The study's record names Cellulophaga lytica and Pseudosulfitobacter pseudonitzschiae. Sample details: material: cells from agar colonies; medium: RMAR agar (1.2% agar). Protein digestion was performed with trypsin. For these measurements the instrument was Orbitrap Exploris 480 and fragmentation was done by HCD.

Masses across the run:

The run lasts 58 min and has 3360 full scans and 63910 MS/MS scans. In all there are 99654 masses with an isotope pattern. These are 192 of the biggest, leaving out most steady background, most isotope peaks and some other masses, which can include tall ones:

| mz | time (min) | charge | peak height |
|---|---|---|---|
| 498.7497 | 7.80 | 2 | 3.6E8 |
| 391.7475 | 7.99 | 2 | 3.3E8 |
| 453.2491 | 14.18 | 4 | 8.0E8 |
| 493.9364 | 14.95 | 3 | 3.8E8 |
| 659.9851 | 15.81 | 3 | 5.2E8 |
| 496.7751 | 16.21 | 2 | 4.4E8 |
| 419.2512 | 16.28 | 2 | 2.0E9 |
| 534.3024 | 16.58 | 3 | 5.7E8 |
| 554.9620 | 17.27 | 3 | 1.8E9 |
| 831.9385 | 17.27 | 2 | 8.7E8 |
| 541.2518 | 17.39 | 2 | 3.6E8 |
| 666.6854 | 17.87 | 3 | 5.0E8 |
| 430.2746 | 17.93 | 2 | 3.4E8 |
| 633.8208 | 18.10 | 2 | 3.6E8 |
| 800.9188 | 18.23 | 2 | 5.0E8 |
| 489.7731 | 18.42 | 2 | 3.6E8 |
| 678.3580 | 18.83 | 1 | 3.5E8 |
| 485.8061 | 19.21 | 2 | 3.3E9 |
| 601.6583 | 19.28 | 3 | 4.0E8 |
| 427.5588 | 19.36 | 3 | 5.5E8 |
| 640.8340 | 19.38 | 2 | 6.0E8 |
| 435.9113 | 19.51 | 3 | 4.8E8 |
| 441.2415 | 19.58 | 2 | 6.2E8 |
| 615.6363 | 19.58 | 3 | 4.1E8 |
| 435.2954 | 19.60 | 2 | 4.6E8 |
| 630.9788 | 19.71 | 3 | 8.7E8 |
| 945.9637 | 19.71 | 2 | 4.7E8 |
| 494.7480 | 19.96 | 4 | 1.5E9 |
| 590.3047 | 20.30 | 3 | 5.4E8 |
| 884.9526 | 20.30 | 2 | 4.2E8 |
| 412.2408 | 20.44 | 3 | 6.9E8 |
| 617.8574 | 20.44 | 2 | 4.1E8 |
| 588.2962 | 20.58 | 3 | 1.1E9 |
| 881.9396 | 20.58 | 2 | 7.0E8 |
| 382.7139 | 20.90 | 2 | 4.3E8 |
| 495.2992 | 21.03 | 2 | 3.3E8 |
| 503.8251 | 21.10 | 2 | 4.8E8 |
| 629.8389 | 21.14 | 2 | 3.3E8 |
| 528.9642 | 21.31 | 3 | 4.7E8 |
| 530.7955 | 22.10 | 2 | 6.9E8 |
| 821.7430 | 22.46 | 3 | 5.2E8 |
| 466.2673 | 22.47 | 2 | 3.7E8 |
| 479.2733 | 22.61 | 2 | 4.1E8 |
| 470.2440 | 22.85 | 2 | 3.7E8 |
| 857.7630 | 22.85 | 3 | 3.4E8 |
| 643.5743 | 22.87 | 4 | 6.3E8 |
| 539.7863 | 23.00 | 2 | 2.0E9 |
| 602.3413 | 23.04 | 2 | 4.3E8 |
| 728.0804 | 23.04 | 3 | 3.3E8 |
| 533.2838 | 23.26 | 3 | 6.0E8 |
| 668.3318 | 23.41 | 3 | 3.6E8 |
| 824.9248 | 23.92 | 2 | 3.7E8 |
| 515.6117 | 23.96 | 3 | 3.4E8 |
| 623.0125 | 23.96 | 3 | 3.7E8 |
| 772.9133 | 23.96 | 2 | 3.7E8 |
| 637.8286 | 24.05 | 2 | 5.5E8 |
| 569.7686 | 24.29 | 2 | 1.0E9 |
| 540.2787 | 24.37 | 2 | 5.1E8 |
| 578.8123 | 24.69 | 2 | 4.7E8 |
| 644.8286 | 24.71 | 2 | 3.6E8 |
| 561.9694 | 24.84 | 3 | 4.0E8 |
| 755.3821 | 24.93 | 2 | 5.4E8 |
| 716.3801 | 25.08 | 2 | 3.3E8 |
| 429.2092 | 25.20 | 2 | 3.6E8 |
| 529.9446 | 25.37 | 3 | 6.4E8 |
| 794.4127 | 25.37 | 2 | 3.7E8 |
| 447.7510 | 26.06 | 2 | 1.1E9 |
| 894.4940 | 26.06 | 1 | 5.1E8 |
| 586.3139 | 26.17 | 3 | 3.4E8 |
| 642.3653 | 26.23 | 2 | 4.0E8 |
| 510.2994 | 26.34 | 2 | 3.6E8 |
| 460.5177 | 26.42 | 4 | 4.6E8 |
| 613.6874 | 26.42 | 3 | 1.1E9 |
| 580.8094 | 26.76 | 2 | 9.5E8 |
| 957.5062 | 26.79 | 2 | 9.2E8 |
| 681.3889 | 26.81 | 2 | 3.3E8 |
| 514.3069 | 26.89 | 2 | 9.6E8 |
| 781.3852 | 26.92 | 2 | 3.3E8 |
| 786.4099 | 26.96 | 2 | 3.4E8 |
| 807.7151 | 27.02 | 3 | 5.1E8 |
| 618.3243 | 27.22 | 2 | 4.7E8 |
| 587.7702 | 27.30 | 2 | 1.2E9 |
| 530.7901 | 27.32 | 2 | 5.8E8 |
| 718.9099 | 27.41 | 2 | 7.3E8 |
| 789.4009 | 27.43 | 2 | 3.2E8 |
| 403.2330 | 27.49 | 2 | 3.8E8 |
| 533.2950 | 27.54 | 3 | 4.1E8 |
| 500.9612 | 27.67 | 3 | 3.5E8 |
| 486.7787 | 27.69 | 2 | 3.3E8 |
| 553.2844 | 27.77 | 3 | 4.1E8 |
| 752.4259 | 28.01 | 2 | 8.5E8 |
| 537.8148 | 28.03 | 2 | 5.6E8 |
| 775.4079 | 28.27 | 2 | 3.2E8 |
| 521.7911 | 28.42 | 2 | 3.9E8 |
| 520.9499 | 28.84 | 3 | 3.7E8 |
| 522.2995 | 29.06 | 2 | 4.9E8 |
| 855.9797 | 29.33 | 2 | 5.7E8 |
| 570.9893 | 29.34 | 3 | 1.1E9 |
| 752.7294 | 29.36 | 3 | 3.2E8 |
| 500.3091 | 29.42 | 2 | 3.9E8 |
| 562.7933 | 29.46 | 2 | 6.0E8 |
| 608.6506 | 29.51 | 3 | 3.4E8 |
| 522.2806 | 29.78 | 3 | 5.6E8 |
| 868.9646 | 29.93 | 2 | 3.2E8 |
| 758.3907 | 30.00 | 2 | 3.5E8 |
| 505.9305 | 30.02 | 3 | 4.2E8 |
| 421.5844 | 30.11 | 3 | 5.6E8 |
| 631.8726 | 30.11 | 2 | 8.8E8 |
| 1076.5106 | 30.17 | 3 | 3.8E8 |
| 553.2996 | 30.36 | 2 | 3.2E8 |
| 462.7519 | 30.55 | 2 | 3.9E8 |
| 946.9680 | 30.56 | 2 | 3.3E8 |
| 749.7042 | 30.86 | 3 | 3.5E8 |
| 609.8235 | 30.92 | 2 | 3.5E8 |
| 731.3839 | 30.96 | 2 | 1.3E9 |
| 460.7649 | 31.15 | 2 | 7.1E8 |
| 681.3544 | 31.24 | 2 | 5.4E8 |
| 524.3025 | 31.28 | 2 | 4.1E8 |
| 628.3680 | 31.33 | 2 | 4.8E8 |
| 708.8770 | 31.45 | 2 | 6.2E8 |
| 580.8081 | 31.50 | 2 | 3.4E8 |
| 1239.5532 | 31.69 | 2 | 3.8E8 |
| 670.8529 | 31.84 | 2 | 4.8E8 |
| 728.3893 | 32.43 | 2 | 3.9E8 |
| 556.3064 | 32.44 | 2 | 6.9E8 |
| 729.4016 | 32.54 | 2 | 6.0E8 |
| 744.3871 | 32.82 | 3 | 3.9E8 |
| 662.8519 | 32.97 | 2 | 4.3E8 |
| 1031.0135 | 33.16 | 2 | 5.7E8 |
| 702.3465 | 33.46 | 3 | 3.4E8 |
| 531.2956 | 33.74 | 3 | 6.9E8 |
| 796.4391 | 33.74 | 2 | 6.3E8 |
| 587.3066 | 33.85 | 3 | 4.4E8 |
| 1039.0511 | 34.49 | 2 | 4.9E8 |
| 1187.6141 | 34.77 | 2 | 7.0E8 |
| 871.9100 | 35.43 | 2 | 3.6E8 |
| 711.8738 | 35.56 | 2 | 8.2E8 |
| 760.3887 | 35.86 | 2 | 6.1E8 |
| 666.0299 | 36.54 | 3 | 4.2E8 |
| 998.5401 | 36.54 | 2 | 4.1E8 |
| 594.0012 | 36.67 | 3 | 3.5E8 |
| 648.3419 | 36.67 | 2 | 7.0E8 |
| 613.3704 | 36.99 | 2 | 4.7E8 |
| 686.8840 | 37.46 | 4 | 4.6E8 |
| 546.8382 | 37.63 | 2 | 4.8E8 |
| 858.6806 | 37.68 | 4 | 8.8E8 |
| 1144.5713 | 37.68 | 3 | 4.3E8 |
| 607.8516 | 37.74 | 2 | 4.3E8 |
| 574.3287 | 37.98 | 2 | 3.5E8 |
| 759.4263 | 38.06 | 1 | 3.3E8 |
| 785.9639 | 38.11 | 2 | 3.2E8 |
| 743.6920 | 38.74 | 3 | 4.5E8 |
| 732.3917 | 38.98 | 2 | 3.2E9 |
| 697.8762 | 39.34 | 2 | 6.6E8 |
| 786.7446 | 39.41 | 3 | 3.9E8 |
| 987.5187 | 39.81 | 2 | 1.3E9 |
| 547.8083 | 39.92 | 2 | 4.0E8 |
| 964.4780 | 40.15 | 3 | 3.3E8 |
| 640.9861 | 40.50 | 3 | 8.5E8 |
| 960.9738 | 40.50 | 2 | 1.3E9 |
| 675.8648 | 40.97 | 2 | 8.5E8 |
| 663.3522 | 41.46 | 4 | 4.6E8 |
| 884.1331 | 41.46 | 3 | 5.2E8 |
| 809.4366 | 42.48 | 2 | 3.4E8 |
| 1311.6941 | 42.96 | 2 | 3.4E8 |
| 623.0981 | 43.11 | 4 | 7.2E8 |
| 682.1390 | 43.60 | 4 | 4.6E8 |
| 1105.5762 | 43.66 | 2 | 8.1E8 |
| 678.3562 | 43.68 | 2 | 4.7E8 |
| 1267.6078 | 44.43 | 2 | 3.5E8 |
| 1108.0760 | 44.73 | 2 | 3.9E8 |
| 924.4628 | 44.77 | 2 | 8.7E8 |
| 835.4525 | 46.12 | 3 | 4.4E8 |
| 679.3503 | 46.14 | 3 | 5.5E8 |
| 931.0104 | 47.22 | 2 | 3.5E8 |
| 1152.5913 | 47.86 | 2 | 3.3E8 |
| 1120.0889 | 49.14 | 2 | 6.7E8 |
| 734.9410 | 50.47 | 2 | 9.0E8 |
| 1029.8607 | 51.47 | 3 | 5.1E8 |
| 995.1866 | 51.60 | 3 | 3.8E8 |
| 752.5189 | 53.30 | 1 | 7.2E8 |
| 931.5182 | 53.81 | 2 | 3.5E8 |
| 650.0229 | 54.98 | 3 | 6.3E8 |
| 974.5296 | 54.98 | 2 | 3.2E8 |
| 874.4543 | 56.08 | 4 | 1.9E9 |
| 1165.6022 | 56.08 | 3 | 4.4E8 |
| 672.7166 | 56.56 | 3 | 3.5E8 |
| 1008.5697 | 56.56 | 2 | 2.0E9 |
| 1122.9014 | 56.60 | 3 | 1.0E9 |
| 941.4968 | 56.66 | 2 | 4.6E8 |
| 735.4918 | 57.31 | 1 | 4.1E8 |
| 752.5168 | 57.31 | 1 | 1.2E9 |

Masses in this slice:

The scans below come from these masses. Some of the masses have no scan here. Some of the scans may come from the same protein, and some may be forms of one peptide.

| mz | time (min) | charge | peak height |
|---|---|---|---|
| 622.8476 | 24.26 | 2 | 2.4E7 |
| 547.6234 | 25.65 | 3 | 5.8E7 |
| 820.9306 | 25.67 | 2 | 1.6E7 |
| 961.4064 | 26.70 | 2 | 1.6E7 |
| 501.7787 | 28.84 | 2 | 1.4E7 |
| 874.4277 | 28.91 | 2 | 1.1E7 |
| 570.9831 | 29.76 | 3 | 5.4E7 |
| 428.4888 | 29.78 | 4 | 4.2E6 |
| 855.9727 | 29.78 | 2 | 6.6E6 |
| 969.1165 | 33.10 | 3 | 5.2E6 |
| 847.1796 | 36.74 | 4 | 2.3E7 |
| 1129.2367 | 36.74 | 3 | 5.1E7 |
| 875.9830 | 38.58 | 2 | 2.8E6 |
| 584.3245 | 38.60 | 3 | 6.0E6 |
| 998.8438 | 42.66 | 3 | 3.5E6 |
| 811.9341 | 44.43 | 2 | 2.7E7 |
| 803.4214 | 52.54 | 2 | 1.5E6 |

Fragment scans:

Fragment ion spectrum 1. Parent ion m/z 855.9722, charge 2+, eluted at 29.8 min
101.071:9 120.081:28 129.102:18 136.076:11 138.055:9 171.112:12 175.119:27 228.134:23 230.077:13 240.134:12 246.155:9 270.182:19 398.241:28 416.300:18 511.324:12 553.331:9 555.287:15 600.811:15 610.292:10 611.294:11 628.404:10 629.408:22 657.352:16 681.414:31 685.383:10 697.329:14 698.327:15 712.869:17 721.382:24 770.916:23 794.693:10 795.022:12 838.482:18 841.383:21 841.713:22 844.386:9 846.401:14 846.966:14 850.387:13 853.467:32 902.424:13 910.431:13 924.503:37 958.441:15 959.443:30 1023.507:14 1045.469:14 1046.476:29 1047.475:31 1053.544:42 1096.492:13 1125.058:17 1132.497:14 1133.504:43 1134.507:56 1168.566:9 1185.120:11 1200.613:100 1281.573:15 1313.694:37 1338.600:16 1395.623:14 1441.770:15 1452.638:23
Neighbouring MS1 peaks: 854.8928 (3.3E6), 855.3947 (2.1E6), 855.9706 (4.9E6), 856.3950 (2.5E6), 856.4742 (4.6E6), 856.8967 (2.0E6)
Sequence: GLVQIFEAGDKGHALR - confident
Ion assignments: 175.119 is y(1) +R, 681.414 is y(6), 853.467 is y(8) +GD, 924.503 is y(9) +A, 1053.544 is y(10) +E, 1200.613 is y(11) +F, 600.811 is y(11)²⁺, 1313.694 is y(12) +I, 657.352 is y(12)²⁺, 1441.770 is y(13) +Q, 721.382 is y(13)²⁺, 770.916 is y(14)²⁺ +V, 171.112 is b(2) +GL, 270.182 is b(3) +V, 398.241 is b(4) +Q, 511.324 is b(5) +I, 712.869 is y(13)-NH3²⁺, 846.966 is parent-H2O²⁺, 228.134 is int VQ, 101.071 is imm. Q, 120.081 is imm. F
Likely interfering peptide: GSLGGGFSSGGFSGGSFSR (2+), giving 610.292 is y(6), 697.329 is y(7), 958.441 is y(10), 1045.469 is y(11), 1132.497 is y(12)

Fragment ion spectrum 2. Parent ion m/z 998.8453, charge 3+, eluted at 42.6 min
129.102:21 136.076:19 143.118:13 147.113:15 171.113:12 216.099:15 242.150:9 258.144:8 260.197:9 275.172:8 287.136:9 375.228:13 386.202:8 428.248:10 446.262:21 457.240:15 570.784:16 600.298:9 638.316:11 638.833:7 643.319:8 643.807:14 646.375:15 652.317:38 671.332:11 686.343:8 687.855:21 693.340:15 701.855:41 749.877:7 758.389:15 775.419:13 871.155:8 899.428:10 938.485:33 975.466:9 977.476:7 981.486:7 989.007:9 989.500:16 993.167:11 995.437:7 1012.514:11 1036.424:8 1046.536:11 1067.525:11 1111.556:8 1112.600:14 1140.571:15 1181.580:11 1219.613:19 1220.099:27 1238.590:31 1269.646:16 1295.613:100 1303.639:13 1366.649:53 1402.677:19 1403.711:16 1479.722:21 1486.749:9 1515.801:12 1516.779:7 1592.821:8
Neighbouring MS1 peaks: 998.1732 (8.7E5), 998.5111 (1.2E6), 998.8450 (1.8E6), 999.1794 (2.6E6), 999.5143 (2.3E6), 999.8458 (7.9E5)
Sequence: ADKIGDANNIQYVILAGGNEYESIADIK - confident
Ion assignments: 147.113 is y(1) +K, 260.197 is y(2) +I, 375.228 is y(3) +D, 446.262 is y(4) +A, 646.375 is y(6) +SI, 775.419 is y(7) +E, 938.485 is y(8) +Y, 1067.525 is y(9) +E, 1181.580 is y(10) +N, 1238.590 is y(11) +G, 1295.613 is y(12) +G, 1366.649 is y(13) +A, 1479.722 is y(14) +L, 1592.821 is y(15) +I, 428.248 is b(4), 600.298 is b(6) +GD, 671.332 is b(7) +A, 899.428 is b(9) +NN, 1012.514 is b(10) +I, 1140.571 is b(11) +Q, 570.784 is b(11)²⁺, 1303.639 is b(12) +Y, 652.317 is b(12)²⁺, 1402.677 is b(13) +V, 701.855 is b(13)²⁺, 1515.801 is b(14) +I, 758.389 is b(14)²⁺, 129.102 is y(1)-H2O, 643.319 is b(12)-H2O²⁺, 643.807 is b(12)-NH3²⁺, 693.340 is b(13)-NH3²⁺, 749.877 is b(14)-NH3²⁺, 993.167 is parent-NH3³⁺, 143.118 is int IG-CO, 171.113 is int IG, 242.150 is int IQ, 136.076 is imm. Y

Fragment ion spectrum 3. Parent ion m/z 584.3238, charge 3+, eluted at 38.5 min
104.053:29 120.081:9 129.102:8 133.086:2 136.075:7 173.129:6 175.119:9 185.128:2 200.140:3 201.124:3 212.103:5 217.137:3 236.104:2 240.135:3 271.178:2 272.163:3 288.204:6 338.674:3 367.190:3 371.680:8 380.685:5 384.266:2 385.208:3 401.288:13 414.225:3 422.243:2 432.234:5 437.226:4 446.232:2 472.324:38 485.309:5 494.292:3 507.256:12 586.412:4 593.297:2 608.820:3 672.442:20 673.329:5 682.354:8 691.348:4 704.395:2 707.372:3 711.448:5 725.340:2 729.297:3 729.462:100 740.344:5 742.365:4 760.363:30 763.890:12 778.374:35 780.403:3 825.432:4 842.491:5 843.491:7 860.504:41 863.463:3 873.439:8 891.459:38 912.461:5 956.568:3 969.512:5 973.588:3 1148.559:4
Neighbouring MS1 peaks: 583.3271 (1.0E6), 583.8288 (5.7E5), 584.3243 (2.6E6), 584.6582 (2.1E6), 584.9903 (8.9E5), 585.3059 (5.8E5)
Sequence: KQSYPSSLMGSLALLR - confident
Ion assignments: 175.119 is y(1) +R, 288.204 is y(2) +L, 401.288 is y(3) +L, 472.324 is y(4) +A, 672.442 is y(6) +SL, 729.462 is y(7) +G, 860.504 is y(8) +M, 973.588 is y(9) +L, 704.395 is y(13)²⁺, 507.256 is b(4), 691.348 is b(6) +PS, 778.374 is b(7) +S, 891.459 is b(8) +L, 446.232 is b(8)²⁺, 271.178 is y(2)-NH3, 711.448 is y(7)-H2O, 842.491 is y(8)-H2O, 422.243 is y(8)-NH3²⁺, 956.568 is y(9)-NH3, 240.135 is b(2)-NH3, 120.081 is b(2)-H2O²⁺, 673.329 is b(6)-H2O, 760.363 is b(7)-H2O, 380.685 is b(7)-H2O²⁺, 437.226 is b(8)-H2O²⁺, 863.463 is a(8), 173.129 is int SL-CO, 185.128 is int LA, 201.124 is int SL, 272.163 is int SLA, 385.208 is int PSSL, 104.053 is imm. M, 136.075 is imm. Y

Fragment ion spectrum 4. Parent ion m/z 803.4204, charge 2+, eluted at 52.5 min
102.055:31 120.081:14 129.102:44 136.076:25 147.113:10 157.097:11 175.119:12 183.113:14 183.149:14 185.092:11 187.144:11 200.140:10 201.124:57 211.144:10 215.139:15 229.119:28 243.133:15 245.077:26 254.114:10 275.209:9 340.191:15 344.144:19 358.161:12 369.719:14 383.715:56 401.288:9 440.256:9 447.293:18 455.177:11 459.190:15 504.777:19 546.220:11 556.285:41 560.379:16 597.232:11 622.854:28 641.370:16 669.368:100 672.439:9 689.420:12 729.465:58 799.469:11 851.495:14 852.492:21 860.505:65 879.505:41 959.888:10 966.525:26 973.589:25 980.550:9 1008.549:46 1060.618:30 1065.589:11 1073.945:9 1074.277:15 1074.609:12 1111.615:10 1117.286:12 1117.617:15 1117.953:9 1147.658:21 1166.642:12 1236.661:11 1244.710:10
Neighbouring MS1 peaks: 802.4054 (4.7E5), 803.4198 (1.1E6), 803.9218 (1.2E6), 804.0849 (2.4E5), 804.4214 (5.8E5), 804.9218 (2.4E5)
Relative to scan 3, this peptide measures about 145.12 Da lighter. Recurring here: that scan's y(1), y(3), y(6), y(7), y(8) and y(9). Shifted by that mass: scan 3's b(6) to 546.220 (b(5) here).
Sequence: [-17.0265]-QSYPSSLMGSLALLR - confident
Ion assignments: 175.119 is y(1) +R, 401.288 is y(3) +LL, 672.439 is y(6) +SLA, 729.465 is y(7) +G, 860.505 is y(8) +M, 973.589 is y(9) +L, 1060.618 is y(10) +S, 1147.658 is y(11) +S, 1244.710 is y(12) +P, 622.854 is y(12)²⁺, 459.190 is b(4), 546.220 is b(5) +S, 136.076 is imm. Y

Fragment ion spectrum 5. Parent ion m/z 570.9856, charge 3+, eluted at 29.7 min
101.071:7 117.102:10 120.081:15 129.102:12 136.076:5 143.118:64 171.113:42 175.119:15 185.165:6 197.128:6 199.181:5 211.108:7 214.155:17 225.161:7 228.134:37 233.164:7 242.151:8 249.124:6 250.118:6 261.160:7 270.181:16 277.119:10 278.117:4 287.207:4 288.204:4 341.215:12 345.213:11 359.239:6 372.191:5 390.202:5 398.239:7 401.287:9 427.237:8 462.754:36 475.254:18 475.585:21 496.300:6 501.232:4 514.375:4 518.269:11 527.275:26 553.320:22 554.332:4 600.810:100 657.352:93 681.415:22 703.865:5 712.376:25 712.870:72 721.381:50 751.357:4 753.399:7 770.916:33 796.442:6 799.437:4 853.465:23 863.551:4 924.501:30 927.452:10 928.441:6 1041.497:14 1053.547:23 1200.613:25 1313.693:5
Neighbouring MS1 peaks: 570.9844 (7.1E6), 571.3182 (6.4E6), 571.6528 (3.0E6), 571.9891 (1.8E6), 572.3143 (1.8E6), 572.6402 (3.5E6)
Same neutral mass as scan 1, at another charge and at about the same time. Recurring here: scan 1's y(9), y(10), y(11), y(11)²⁺, y(12), y(12)²⁺, y(13)²⁺ and y(14)²⁺.
Sequence: GLVQIFEAGDKGHALR - probable
Ion assignments: 175.119 is y(1) +R, 288.204 is y(2) +L, 359.239 is y(3) +A, 496.300 is y(4) +H, 553.320 is y(5) +G, 681.415 is y(6) +K, 341.215 is y(6)²⁺, 796.442 is y(7) +D, 853.465 is y(8) +G, 427.237 is y(8)²⁺, 924.501 is y(9) +A, 462.754 is y(9)²⁺, 1053.547 is y(10) +E, 527.275 is y(10)²⁺, 1200.613 is y(11) +F, 600.810 is y(11)²⁺, 1313.693 is y(12) +I, 657.352 is y(12)²⁺, 721.381 is y(13)²⁺ +Q, 770.916 is y(14)²⁺ +V, 171.113 is b(2) +GL, 270.181 is b(3) +V, 398.239 is b(4) +Q, 712.376 is b(14)²⁺, 518.269 is y(10)-H2O²⁺, 712.870 is y(13)-NH3²⁺, 143.118 is a(2), 214.155 is int QI-CO, 228.134 is int VQ, 233.164 is int IF-CO, 242.151 is int QI, 249.124 is int FE-CO, 261.160 is int IF, 277.119 is int FE, 372.191 is int AGDK, 390.202 is int IFE, 101.071 is imm. Q, 120.081 is imm. F

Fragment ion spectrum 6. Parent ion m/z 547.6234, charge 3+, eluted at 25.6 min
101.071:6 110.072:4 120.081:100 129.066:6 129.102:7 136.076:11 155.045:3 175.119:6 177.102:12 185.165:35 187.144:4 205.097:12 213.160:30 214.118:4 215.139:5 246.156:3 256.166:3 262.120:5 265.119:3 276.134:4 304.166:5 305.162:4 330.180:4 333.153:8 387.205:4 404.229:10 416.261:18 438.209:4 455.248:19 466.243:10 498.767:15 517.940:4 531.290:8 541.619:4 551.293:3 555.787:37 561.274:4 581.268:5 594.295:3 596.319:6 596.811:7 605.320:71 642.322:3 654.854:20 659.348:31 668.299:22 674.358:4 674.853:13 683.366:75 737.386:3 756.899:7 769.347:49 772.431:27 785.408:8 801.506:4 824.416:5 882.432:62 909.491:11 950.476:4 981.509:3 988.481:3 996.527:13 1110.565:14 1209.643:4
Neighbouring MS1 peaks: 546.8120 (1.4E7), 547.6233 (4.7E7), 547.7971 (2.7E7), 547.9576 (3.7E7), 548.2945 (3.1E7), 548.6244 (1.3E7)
Sequence: AGFGVVNSHIQDGIAR - confident
Ion assignments: 175.119 is y(1) +R, 246.156 is y(2) +A, 416.261 is y(4) +GI, 659.348 is y(6) +QD, 330.180 is y(6)²⁺, 772.431 is y(7) +I, 909.491 is y(8) +H, 455.248 is y(8)²⁺, 996.527 is y(9) +S, 498.767 is y(9)²⁺, 1209.643 is y(11) +VN, 605.320 is y(11)²⁺, 654.854 is y(12)²⁺ +V, 683.366 is y(13)²⁺ +G, 756.899 is y(14)²⁺ +F, 785.408 is y(15)²⁺ +G, 129.066 is b(2) +AG, 276.134 is b(3) +F, 333.153 is b(4) +G, 531.290 is b(6) +VV, 1110.565 is b(11), 555.787 is b(11)²⁺, 642.322 is y(6)-NH3, 596.319 is y(11)-H2O²⁺, 596.811 is y(11)-NH3²⁺, 674.358 is y(13)-H2O²⁺, 674.853 is y(13)-NH3²⁺, 101.071 is a(2), 305.162 is a(4), 541.619 is parent-H2O³⁺, 177.102 is int GF-CO, 205.097 is int GF, 214.118 is int VN, 256.166 is int GVV, 262.120 is int GFG, 304.166 is int FGV, 438.209 is int VNSH, 466.243 is int SHIQ, 110.072 is imm. H, 120.081 is imm. F

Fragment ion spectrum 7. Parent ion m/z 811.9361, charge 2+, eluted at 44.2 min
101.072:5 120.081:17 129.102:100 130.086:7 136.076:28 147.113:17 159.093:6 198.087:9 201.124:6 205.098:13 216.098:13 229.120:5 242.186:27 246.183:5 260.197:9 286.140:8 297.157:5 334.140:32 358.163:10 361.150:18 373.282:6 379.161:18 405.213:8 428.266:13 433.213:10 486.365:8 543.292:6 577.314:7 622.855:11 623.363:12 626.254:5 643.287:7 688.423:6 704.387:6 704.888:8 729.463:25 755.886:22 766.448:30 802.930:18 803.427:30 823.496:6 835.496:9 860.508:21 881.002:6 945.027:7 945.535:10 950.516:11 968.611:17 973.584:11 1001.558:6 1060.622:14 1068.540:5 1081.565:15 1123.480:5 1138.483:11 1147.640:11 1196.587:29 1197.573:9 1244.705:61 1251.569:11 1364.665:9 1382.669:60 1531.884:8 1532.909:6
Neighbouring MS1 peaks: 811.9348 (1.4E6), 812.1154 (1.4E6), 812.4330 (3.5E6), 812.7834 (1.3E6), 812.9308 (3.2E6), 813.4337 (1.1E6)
Relative to scan 4, the neutral mass is about 17.03 Da heavier. Shared peaks include scan 4's y(7), y(8), y(9), y(10), y(11), y(12) and y(12)²⁺.
Sequence: QSYPSSLMGSLALLR - confident
Ion assignments: 729.463 is y(7), 860.508 is y(8) +M, 973.584 is y(9) +L, 1060.622 is y(10) +S, 1147.640 is y(11) +S, 1244.705 is y(12) +P, 622.855 is y(12)²⁺, 704.387 is y(13)²⁺ +Y, 216.098 is b(2) +QS, 379.161 is b(3) +Y, 198.087 is b(2)-H2O, 361.150 is b(3)-H2O, 101.072 is a(1), 802.930 is parent-H2O²⁺, 803.427 is parent-NH3²⁺, 136.076 is imm. Y, 704.888 is y(13)²⁺ isotope

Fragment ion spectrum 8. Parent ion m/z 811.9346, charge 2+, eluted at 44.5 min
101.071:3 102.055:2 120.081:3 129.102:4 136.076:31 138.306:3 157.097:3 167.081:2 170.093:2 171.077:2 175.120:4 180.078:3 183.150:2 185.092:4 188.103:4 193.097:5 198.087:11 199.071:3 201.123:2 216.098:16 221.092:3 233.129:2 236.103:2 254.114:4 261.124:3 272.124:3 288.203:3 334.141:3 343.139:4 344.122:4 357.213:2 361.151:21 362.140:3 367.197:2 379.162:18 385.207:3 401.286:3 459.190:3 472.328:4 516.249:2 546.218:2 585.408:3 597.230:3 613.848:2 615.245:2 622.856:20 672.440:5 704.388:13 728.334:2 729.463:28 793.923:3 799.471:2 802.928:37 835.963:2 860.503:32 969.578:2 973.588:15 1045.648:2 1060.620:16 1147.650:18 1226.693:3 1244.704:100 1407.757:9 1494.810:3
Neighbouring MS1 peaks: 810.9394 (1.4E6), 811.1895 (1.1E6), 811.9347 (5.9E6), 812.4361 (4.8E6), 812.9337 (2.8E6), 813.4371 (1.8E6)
The same precursor as scan 7 and at about the same time. Shared peaks include scan 7's y(7), y(8), y(9), y(10), y(11), y(12), y(12)²⁺ and y(13)²⁺.
Sequence: QSYPSSLMGSLALLR - confident
Ion assignments: 175.120 is y(1) +R, 288.203 is y(2) +L, 401.286 is y(3) +L, 472.328 is y(4) +A, 585.408 is y(5) +L, 672.440 is y(6) +S, 729.463 is y(7) +G, 860.503 is y(8) +M, 973.588 is y(9) +L, 1060.620 is y(10) +S, 1147.650 is y(11) +S, 1244.704 is y(12) +P, 622.856 is y(12)²⁺, 1407.757 is y(13) +Y, 704.388 is y(13)²⁺, 1494.810 is y(14) +S, 216.098 is b(2) +QS, 379.162 is b(3) +Y, 1226.693 is y(12)-H2O, 613.848 is y(12)-H2O²⁺, 198.087 is b(2)-H2O, 199.071 is b(2)-NH3, 361.151 is b(3)-H2O, 459.190 is b(4)-NH3, 546.218 is b(5)-NH3, 101.071 is a(1), 188.103 is a(2), 802.928 is parent-H2O²⁺, 157.097 is int PS-CO, 167.081 is int PS-H2O, 185.092 is int PS, 201.123 is int SL, 233.129 is int YP-CO, 254.114 is int PSS-H2O, 261.124 is int YP, 272.124 is int PSS, 385.207 is int PSSL, 516.249 is int PSSLM, 136.076 is imm. Y

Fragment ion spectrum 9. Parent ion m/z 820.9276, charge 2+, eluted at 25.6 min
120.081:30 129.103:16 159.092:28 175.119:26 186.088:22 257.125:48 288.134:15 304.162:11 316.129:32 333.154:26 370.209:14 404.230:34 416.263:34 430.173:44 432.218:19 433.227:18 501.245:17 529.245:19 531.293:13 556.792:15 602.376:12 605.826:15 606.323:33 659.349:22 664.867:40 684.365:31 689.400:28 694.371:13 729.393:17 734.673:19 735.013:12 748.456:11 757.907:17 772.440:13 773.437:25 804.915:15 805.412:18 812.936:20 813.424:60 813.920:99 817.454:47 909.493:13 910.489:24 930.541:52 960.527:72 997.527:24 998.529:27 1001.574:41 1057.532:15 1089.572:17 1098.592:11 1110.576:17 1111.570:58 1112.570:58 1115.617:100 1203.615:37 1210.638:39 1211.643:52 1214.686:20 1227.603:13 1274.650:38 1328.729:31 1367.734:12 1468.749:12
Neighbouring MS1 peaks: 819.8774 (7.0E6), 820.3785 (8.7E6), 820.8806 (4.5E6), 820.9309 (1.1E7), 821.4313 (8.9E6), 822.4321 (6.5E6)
Same neutral mass as scan 6, at another charge and at about the same time. Shared peaks include scan 6's b(4), b(6), b(11), y(1), y(4), y(6), y(7) and y(8).
Sequence: AGFGVVNSHIQDGIAR - probable
Ion assignments: 175.119 is y(1) +R, 416.263 is y(4) +GIA, 659.349 is y(6) +QD, 772.440 is y(7) +I, 909.493 is y(8) +H, 333.154 is b(4), 432.218 is b(5) +V, 531.293 is b(6) +V, 1110.576 is b(11), 404.230 is a(5), 120.081 is imm. F

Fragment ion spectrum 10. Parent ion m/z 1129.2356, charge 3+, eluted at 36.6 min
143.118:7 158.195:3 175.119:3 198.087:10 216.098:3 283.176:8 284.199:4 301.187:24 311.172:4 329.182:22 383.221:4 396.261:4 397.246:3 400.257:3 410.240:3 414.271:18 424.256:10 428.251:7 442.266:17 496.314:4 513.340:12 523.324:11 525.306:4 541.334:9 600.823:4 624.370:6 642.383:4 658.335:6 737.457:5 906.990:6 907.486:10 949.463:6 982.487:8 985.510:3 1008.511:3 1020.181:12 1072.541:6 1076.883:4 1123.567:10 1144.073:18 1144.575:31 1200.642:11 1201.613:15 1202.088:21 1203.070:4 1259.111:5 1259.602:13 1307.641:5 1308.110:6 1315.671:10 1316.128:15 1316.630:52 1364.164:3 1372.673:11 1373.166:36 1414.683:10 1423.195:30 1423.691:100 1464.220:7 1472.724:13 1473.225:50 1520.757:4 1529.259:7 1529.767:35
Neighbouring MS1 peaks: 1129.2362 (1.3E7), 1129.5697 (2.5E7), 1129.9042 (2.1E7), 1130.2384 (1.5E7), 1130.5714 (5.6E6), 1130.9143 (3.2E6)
Sequence: GTGILVTLNDDGTNSDRILDDKSAQYFSLTR - probable
Ion assignments: 175.119 is y(1) +R, 985.510 is y(8), 1072.541 is y(9) +S, 1200.642 is y(10) +K, 600.823 is y(10)²⁺, 1315.671 is y(11) +D, 658.335 is y(11)²⁺, 906.990 is y(15)²⁺, 1144.073 is y(20)²⁺, 1259.111 is y(22)²⁺ +DD, 1316.128 is y(23)²⁺ +N, 1372.673 is y(24)²⁺ +L, 1423.195 is y(25)²⁺ +T, 1472.724 is y(26)²⁺ +V, 1529.259 is y(27)²⁺ +L, 216.098 is b(3) +GTG, 329.182 is b(4) +I, 442.266 is b(5) +L, 541.334 is b(6) +V, 642.383 is b(7) +T, 1364.164 is y(24)-NH3²⁺, 1414.683 is y(25)-NH3²⁺, 1464.220 is y(26)-NH3²⁺, 1520.757 is y(27)-NH3²⁺, 198.087 is b(3)-H2O, 311.172 is b(4)-H2O, 424.256 is b(5)-H2O, 523.324 is b(6)-H2O, 624.370 is b(7)-H2O, 737.457 is b(8)-H2O, 1373.166 is b(26)-H2O²⁺, 301.187 is a(4), 414.271 is a(5), 513.340 is a(6), 1123.567 is parent-NH3³⁺, 284.199 is int GIL, 428.251 is int VTLN, 907.486 is y(15)²⁺ isotope, 1144.575 is y(20)²⁺ isotope, 1259.602 is y(22)²⁺ isotope

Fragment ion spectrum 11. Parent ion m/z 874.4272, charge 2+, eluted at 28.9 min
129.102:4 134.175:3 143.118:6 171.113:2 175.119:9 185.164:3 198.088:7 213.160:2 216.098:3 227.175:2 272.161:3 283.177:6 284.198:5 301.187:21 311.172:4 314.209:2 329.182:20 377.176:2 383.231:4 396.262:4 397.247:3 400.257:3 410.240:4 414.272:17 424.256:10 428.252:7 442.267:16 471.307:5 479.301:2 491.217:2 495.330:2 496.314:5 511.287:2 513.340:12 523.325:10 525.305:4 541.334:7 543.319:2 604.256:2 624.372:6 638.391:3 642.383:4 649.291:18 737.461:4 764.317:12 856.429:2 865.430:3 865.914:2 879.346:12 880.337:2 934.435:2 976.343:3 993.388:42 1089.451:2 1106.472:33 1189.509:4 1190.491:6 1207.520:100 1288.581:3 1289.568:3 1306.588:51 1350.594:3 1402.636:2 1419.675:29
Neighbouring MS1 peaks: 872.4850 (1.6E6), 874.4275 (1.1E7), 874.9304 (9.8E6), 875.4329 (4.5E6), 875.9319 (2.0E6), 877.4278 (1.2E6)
Compared with scan 10, the neutral mass is about 1637.85 Da lighter. Shared peaks include that scan's b(3), b(4), b(5), b(6), b(7) and y(1).
Sequence: GTGILVTLNDDGTNSDR - confident
Ion assignments: 175.119 is y(1) +R, 377.176 is y(3) +SD, 491.217 is y(4) +N, 649.291 is y(6) +GT, 764.317 is y(7) +D, 879.346 is y(8) +D, 993.388 is y(9) +N, 1106.472 is y(10) +L, 1207.520 is y(11) +T, 1306.588 is y(12) +V, 1419.675 is y(13) +L, 216.098 is b(3) +GTG, 329.182 is b(4) +I, 442.267 is b(5) +L, 541.334 is b(6) +V, 642.383 is b(7) +T, 1089.451 is y(10)-NH3, 1189.509 is y(11)-H2O, 1190.491 is y(11)-NH3, 1288.581 is y(12)-H2O, 1289.568 is y(12)-NH3, 1402.636 is y(13)-NH3, 198.088 is b(3)-H2O, 311.172 is b(4)-H2O, 424.256 is b(5)-H2O, 523.325 is b(6)-H2O, 624.372 is b(7)-H2O, 737.461 is b(8)-H2O, 301.187 is a(4), 414.272 is a(5), 513.340 is a(6), 865.430 is parent-H2O²⁺, 865.914 is parent-NH3²⁺, 143.118 is int GI-CO, 171.113 is int GI, 185.164 is int LV-CO, 213.160 is int LV, 227.175 is int IL, 272.161 is int TGI, 284.198 is int GIL, 314.209 is int LVT, 428.252 is int VTLN

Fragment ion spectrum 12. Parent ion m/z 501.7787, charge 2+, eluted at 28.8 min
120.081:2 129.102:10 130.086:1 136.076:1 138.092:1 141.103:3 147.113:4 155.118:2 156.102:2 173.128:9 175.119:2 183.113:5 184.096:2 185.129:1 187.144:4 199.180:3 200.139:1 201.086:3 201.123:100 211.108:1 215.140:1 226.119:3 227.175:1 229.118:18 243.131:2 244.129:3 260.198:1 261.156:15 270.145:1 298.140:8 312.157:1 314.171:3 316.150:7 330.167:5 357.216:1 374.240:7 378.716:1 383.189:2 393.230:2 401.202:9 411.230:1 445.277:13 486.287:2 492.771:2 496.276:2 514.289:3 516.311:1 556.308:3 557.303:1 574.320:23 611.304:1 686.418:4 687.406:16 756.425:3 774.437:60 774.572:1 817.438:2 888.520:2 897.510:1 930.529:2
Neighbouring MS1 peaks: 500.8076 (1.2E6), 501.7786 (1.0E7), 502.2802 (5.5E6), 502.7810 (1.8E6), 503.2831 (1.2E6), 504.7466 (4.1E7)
Sequence: DLSLEALNK - confident
Ion assignments: 147.113 is y(1) +K, 261.156 is y(2) +N, 374.240 is y(3) +L, 445.277 is y(4) +A, 574.320 is y(5) +E, 687.406 is y(6) +L, 774.437 is y(7) +S, 229.118 is b(2) +DL, 316.150 is b(3) +S, 129.102 is y(1)-H2O, 130.086 is y(1)-NH3, 244.129 is y(2)-NH3, 357.216 is y(3)-NH3, 556.308 is y(5)-H2O, 756.425 is y(7)-H2O, 378.716 is y(7)-H2O²⁺, 211.108 is b(2)-H2O, 298.140 is b(3)-H2O, 611.304 is b(6)-H2O, 201.123 is a(2), 492.771 is parent-H2O²⁺, 185.129 is int AL, 201.086 is int EA, 312.157 is int SLE-H2O, 314.171 is int LEA, 330.167 is int SLE, 401.202 is int SLEA

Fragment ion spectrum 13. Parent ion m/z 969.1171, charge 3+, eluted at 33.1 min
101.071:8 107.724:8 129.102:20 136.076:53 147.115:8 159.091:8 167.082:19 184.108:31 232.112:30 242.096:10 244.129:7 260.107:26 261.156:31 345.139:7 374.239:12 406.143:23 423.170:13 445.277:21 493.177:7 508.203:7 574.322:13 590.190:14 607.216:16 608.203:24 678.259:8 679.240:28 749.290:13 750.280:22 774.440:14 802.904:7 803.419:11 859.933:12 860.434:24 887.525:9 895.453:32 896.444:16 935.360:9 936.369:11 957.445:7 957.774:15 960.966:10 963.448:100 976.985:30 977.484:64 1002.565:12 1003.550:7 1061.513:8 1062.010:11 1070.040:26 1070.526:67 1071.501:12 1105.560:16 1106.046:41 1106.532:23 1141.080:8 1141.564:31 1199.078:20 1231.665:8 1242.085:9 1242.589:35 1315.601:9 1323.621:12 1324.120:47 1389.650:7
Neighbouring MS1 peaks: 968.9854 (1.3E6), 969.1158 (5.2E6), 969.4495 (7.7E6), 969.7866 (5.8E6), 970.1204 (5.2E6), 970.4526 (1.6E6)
Against scan 12, this peptide measures about 1902.79 Da heavier. Recurring here: scan 12's y(1), y(2), y(3), y(4), y(5) and y(7).
Sequence: QMYSDAAWYANGNSDTKDLSLEALNK - confident
Ion assignments: 147.115 is y(1) +K, 261.156 is y(2) +N, 374.239 is y(3) +L, 445.277 is y(4) +A, 574.322 is y(5) +E, 774.440 is y(7) +SL, 887.525 is y(8) +L, 1002.565 is y(9) +D, 802.904 is y(15)²⁺, 859.933 is y(16)²⁺ +N, 895.453 is y(17)²⁺ +A, 976.985 is y(18)²⁺ +Y, 1070.040 is y(19)²⁺ +W, 1105.560 is y(20)²⁺ +A, 1141.080 is y(21)²⁺ +A, 1242.085 is y(23)²⁺ +SD, 1323.621 is y(24)²⁺ +Y, 260.107 is b(2) +QM, 423.170 is b(3) +Y, 129.102 is y(1)-H2O, 244.129 is y(2)-NH3, 1061.513 is y(19)-NH3²⁺, 242.096 is b(2)-H2O, 406.143 is b(3)-NH3, 493.177 is b(4)-NH3, 607.216 is b(5)-H2O, 608.203 is b(5)-NH3, 678.259 is b(6)-H2O, 679.240 is b(6)-NH3, 749.290 is b(7)-H2O, 750.280 is b(7)-NH3, 935.360 is b(8)-H2O, 936.369 is b(8)-NH3, 101.071 is a(1), 232.112 is a(2), 963.448 is parent-NH3³⁺, 345.139 is int SDAA, 136.076 is imm. Y, 159.091 is imm. W, 860.434 is y(16)²⁺ isotope, 977.484 is y(18)²⁺ isotope, 1062.010 is y(19)-NH3²⁺ isotope

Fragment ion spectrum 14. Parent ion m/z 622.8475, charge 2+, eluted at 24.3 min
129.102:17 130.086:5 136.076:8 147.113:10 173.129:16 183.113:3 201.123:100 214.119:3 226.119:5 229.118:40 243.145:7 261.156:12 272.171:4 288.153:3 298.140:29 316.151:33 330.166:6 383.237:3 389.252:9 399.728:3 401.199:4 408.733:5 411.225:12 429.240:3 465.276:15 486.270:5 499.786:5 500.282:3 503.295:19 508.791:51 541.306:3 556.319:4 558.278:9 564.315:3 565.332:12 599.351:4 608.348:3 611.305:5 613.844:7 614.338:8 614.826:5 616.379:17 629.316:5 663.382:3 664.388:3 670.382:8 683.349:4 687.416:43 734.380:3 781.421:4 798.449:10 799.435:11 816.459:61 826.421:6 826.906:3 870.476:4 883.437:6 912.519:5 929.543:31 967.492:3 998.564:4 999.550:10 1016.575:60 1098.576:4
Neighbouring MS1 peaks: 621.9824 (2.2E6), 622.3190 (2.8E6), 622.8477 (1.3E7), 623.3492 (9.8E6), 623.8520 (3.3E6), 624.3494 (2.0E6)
Against scan 12, this peptide measures about 242.14 Da heavier. Recurring here: that scan's b(2), b(3), y(1) and y(2). Shifted by that mass: scan 12's y(3) to 616.379 (y(5) here), y(4) to 687.416 (y(6) here), y(5) to 816.459 (y(7) here), y(6) to 929.543 (y(8) here), y(7) to 1016.575 (y(9) here).
Sequence: DLSLEALNKNK - confident
Ion assignments: 147.113 is y(1) +K, 261.156 is y(2) +N, 389.252 is y(3) +K, 503.295 is y(4) +N, 616.379 is y(5) +L, 687.416 is y(6) +A, 816.459 is y(7) +E, 408.733 is y(7)²⁺, 929.543 is y(8) +L, 465.276 is y(8)²⁺, 1016.575 is y(9) +S, 508.791 is y(9)²⁺, 565.332 is y(10)²⁺ +L, 229.118 is b(2) +DL, 316.151 is b(3) +S, 429.240 is b(4) +L, 558.278 is b(5) +E, 629.316 is b(6) +A, 1098.576 is b(10), 129.102 is y(1)-H2O, 130.086 is y(1)-NH3, 243.145 is y(2)-H2O, 486.270 is y(4)-NH3, 599.351 is y(5)-NH3, 798.449 is y(7)-H2O, 799.435 is y(7)-NH3, 399.728 is y(7)-H2O²⁺, 912.519 is y(8)-NH3, 998.564 is y(9)-H2O, 999.550 is y(9)-NH3, 499.786 is y(9)-H2O²⁺, 500.282 is y(9)-NH3²⁺, 298.140 is b(3)-H2O, 411.225 is b(4)-H2O, 611.305 is b(6)-H2O, 201.123 is a(2), 288.153 is a(3), 613.844 is parent-H2O²⁺, 614.338 is parent-NH3²⁺, 330.166 is int SLE

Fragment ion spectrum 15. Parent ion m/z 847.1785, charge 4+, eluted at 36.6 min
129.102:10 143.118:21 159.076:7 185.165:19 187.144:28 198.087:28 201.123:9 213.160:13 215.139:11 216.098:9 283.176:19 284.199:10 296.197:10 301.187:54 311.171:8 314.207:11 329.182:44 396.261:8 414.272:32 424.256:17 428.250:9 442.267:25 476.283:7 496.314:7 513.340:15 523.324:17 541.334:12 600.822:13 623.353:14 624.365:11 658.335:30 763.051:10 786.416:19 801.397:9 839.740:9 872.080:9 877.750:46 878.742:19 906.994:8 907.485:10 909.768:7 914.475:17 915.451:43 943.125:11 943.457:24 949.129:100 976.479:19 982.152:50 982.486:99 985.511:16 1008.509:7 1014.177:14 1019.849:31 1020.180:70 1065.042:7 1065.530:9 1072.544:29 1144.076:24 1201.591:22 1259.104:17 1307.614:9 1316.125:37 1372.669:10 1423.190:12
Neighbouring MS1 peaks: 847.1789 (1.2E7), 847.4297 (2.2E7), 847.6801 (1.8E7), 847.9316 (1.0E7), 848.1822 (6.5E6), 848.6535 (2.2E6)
Same neutral mass as scan 10, in a different charge state and at about the same time. Recurring here: scan 10's y(10)²⁺, y(11)²⁺, y(15)²⁺, y(20)²⁺, y(22)²⁺, y(23)²⁺, y(24)²⁺ and y(25)²⁺.
Sequence: GTGILVTLNDDGTNSDRILDDKSAQYFSLTR - confident
Ion assignments: 476.283 is y(4), 623.353 is y(5) +F, 786.416 is y(6) +Y, 914.475 is y(7) +Q, 985.511 is y(8) +A, 1072.544 is y(9) +S, 600.822 is y(10)²⁺ +K, 658.335 is y(11)²⁺ +D, 906.994 is y(15)²⁺, 1065.042 is y(18)²⁺ +NSD, 1144.076 is y(20)²⁺ +GT, 763.051 is y(20)³⁺, 1201.591 is y(21)²⁺ +D, 801.397 is y(21)³⁺, 1259.104 is y(22)²⁺ +D, 839.740 is y(22)³⁺, 1316.125 is y(23)²⁺ +N, 877.750 is y(23)³⁺, 1372.669 is y(24)²⁺ +L, 915.451 is y(24)³⁺, 1423.190 is y(25)²⁺ +T, 949.129 is y(25)³⁺, 982.152 is y(26)³⁺ +V, 1019.849 is y(27)³⁺ +L, 159.076 is b(2) +GT, 216.098 is b(3) +G, 329.182 is b(4) +I, 442.267 is b(5) +L, 541.334 is b(6) +V, 1307.614 is y(23)-NH3²⁺, 198.087 is b(3)-H2O, 311.171 is b(4)-H2O, 424.256 is b(5)-H2O, 523.324 is b(6)-H2O, 624.365 is b(7)-H2O, 301.187 is a(4), 414.272 is a(5), 513.340 is a(6), 185.165 is int LV-CO, 187.144 is int TL-CO, 201.123 is int VT, 213.160 is int LV, 215.139 is int TL, 284.199 is int GIL, 296.197 is int LVT-H2O, 314.207 is int LVT, 428.250 is int VTLN, 982.486 is y(26)³⁺ isotope, 1020.180 is y(27)³⁺ isotope

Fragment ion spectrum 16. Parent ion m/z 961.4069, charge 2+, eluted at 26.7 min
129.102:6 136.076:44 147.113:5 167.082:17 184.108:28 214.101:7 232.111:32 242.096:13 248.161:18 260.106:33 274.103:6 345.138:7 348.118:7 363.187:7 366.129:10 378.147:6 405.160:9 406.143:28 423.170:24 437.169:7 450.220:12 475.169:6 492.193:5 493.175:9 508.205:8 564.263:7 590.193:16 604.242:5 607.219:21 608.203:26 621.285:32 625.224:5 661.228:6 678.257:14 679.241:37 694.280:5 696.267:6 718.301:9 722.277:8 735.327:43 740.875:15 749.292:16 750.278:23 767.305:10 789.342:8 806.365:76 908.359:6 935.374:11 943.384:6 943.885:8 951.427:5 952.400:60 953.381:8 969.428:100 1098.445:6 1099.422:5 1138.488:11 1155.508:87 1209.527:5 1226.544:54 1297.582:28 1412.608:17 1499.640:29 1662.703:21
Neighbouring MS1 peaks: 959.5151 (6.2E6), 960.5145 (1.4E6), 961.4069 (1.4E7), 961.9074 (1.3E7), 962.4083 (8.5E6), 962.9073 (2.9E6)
Against scan 13, this peptide measures about 983.53 Da lighter. Recurring here: scan 13's b(2), b(3) and y(1).
Sequence: QMYSDAAWYANGNSDTK - confident
Ion assignments: 147.113 is y(1) +K, 248.161 is y(2) +T, 363.187 is y(3) +D, 450.220 is y(4) +S, 564.263 is y(5) +N, 621.285 is y(6) +G, 735.327 is y(7) +N, 806.365 is y(8) +A, 969.428 is y(9) +Y, 1155.508 is y(10) +W, 1226.544 is y(11) +A, 1297.582 is y(12) +A, 1412.608 is y(13) +D, 1499.640 is y(14) +S, 1662.703 is y(15) +Y, 260.106 is b(2) +QM, 423.170 is b(3) +Y, 625.224 is b(5) +SD, 696.267 is b(6) +A, 767.305 is b(7) +A, 953.381 is b(8) +W, 129.102 is y(1)-H2O, 718.301 is y(7)-NH3, 789.342 is y(8)-NH3, 1138.488 is y(10)-NH3, 1209.527 is y(11)-NH3, 242.096 is b(2)-H2O, 405.160 is b(3)-H2O, 406.143 is b(3)-NH3, 492.193 is b(4)-H2O, 493.175 is b(4)-NH3, 607.219 is b(5)-H2O, 608.203 is b(5)-NH3, 678.257 is b(6)-H2O, 679.241 is b(6)-NH3, 749.292 is b(7)-H2O, 750.278 is b(7)-NH3, 935.374 is b(8)-H2O, 1098.445 is b(9)-H2O, 1099.422 is b(9)-NH3, 232.111 is a(2), 952.400 is parent-H2O²⁺, 274.103 is int SDA, 345.138 is int SDAA, 348.118 is int YSD-H2O, 366.129 is int YSD, 437.169 is int YSDA, 136.076 is imm. Y

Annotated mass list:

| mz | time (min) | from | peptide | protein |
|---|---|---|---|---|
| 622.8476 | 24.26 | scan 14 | DLSLEALNKNK | Amidohydrolase (F0RH69) |
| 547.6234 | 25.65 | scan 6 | AGFGVVNSHIQDGIAR | Amidohydrolase (F0RH69) |
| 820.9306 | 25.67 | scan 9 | AGFGVVNSHIQDGIAR | Amidohydrolase (F0RH69) |
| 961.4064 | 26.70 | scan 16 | QMYSDAAWYANGNSDTK | Amidohydrolase (F0RH69) |
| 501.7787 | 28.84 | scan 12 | DLSLEALNK | Amidohydrolase (F0RH69) |
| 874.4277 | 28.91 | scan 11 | GTGILVTLNDDGTNSDR | Amidohydrolase (F0RH69) |
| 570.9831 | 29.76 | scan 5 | GLVQIFEAGDKGHALR | Amidohydrolase (F0RH69) |
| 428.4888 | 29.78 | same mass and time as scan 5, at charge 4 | GLVQIFEAGDKGHALR | Amidohydrolase (F0RH69) |
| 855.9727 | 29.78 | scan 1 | GLVQIFEAGDKGHALR | Amidohydrolase (F0RH69) |
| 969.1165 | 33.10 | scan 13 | QMYSDAAWYANGNSDTKDLSLEALNK | Amidohydrolase (F0RH69) |
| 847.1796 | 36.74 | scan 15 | GTGILVTLNDDGTNSDRILDDKSAQYFSLTR | Amidohydrolase (F0RH69) |
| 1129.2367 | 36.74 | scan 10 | GTGILVTLNDDGTNSDRILDDKSAQYFSLTR | Amidohydrolase (F0RH69) |
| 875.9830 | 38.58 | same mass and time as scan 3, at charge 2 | KQSYPSSLMGSLALLR | Amidohydrolase (F0RH69) |
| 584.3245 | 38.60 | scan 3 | KQSYPSSLMGSLALLR | Amidohydrolase (F0RH69) |
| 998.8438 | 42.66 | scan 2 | ADKIGDANNIQYVILAGGNEYESIADIK | Amidohydrolase (F0RH69) |
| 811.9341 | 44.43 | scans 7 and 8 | QSYPSSLMGSLALLR | Amidohydrolase (F0RH69) |
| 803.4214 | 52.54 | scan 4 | [-17.0265]-QSYPSSLMGSLALLR | Amidohydrolase (F0RH69) |

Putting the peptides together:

- Scans 1, 2, 3, 4, 5, 6, 7, 8, 9, 10, 11, 12, 13, 14, 15 and 16: 11 peptides of Amidohydrolase (Celly_0272, F0RH69). These scans cover residues 149-195 and 200-287 of its 985 residues.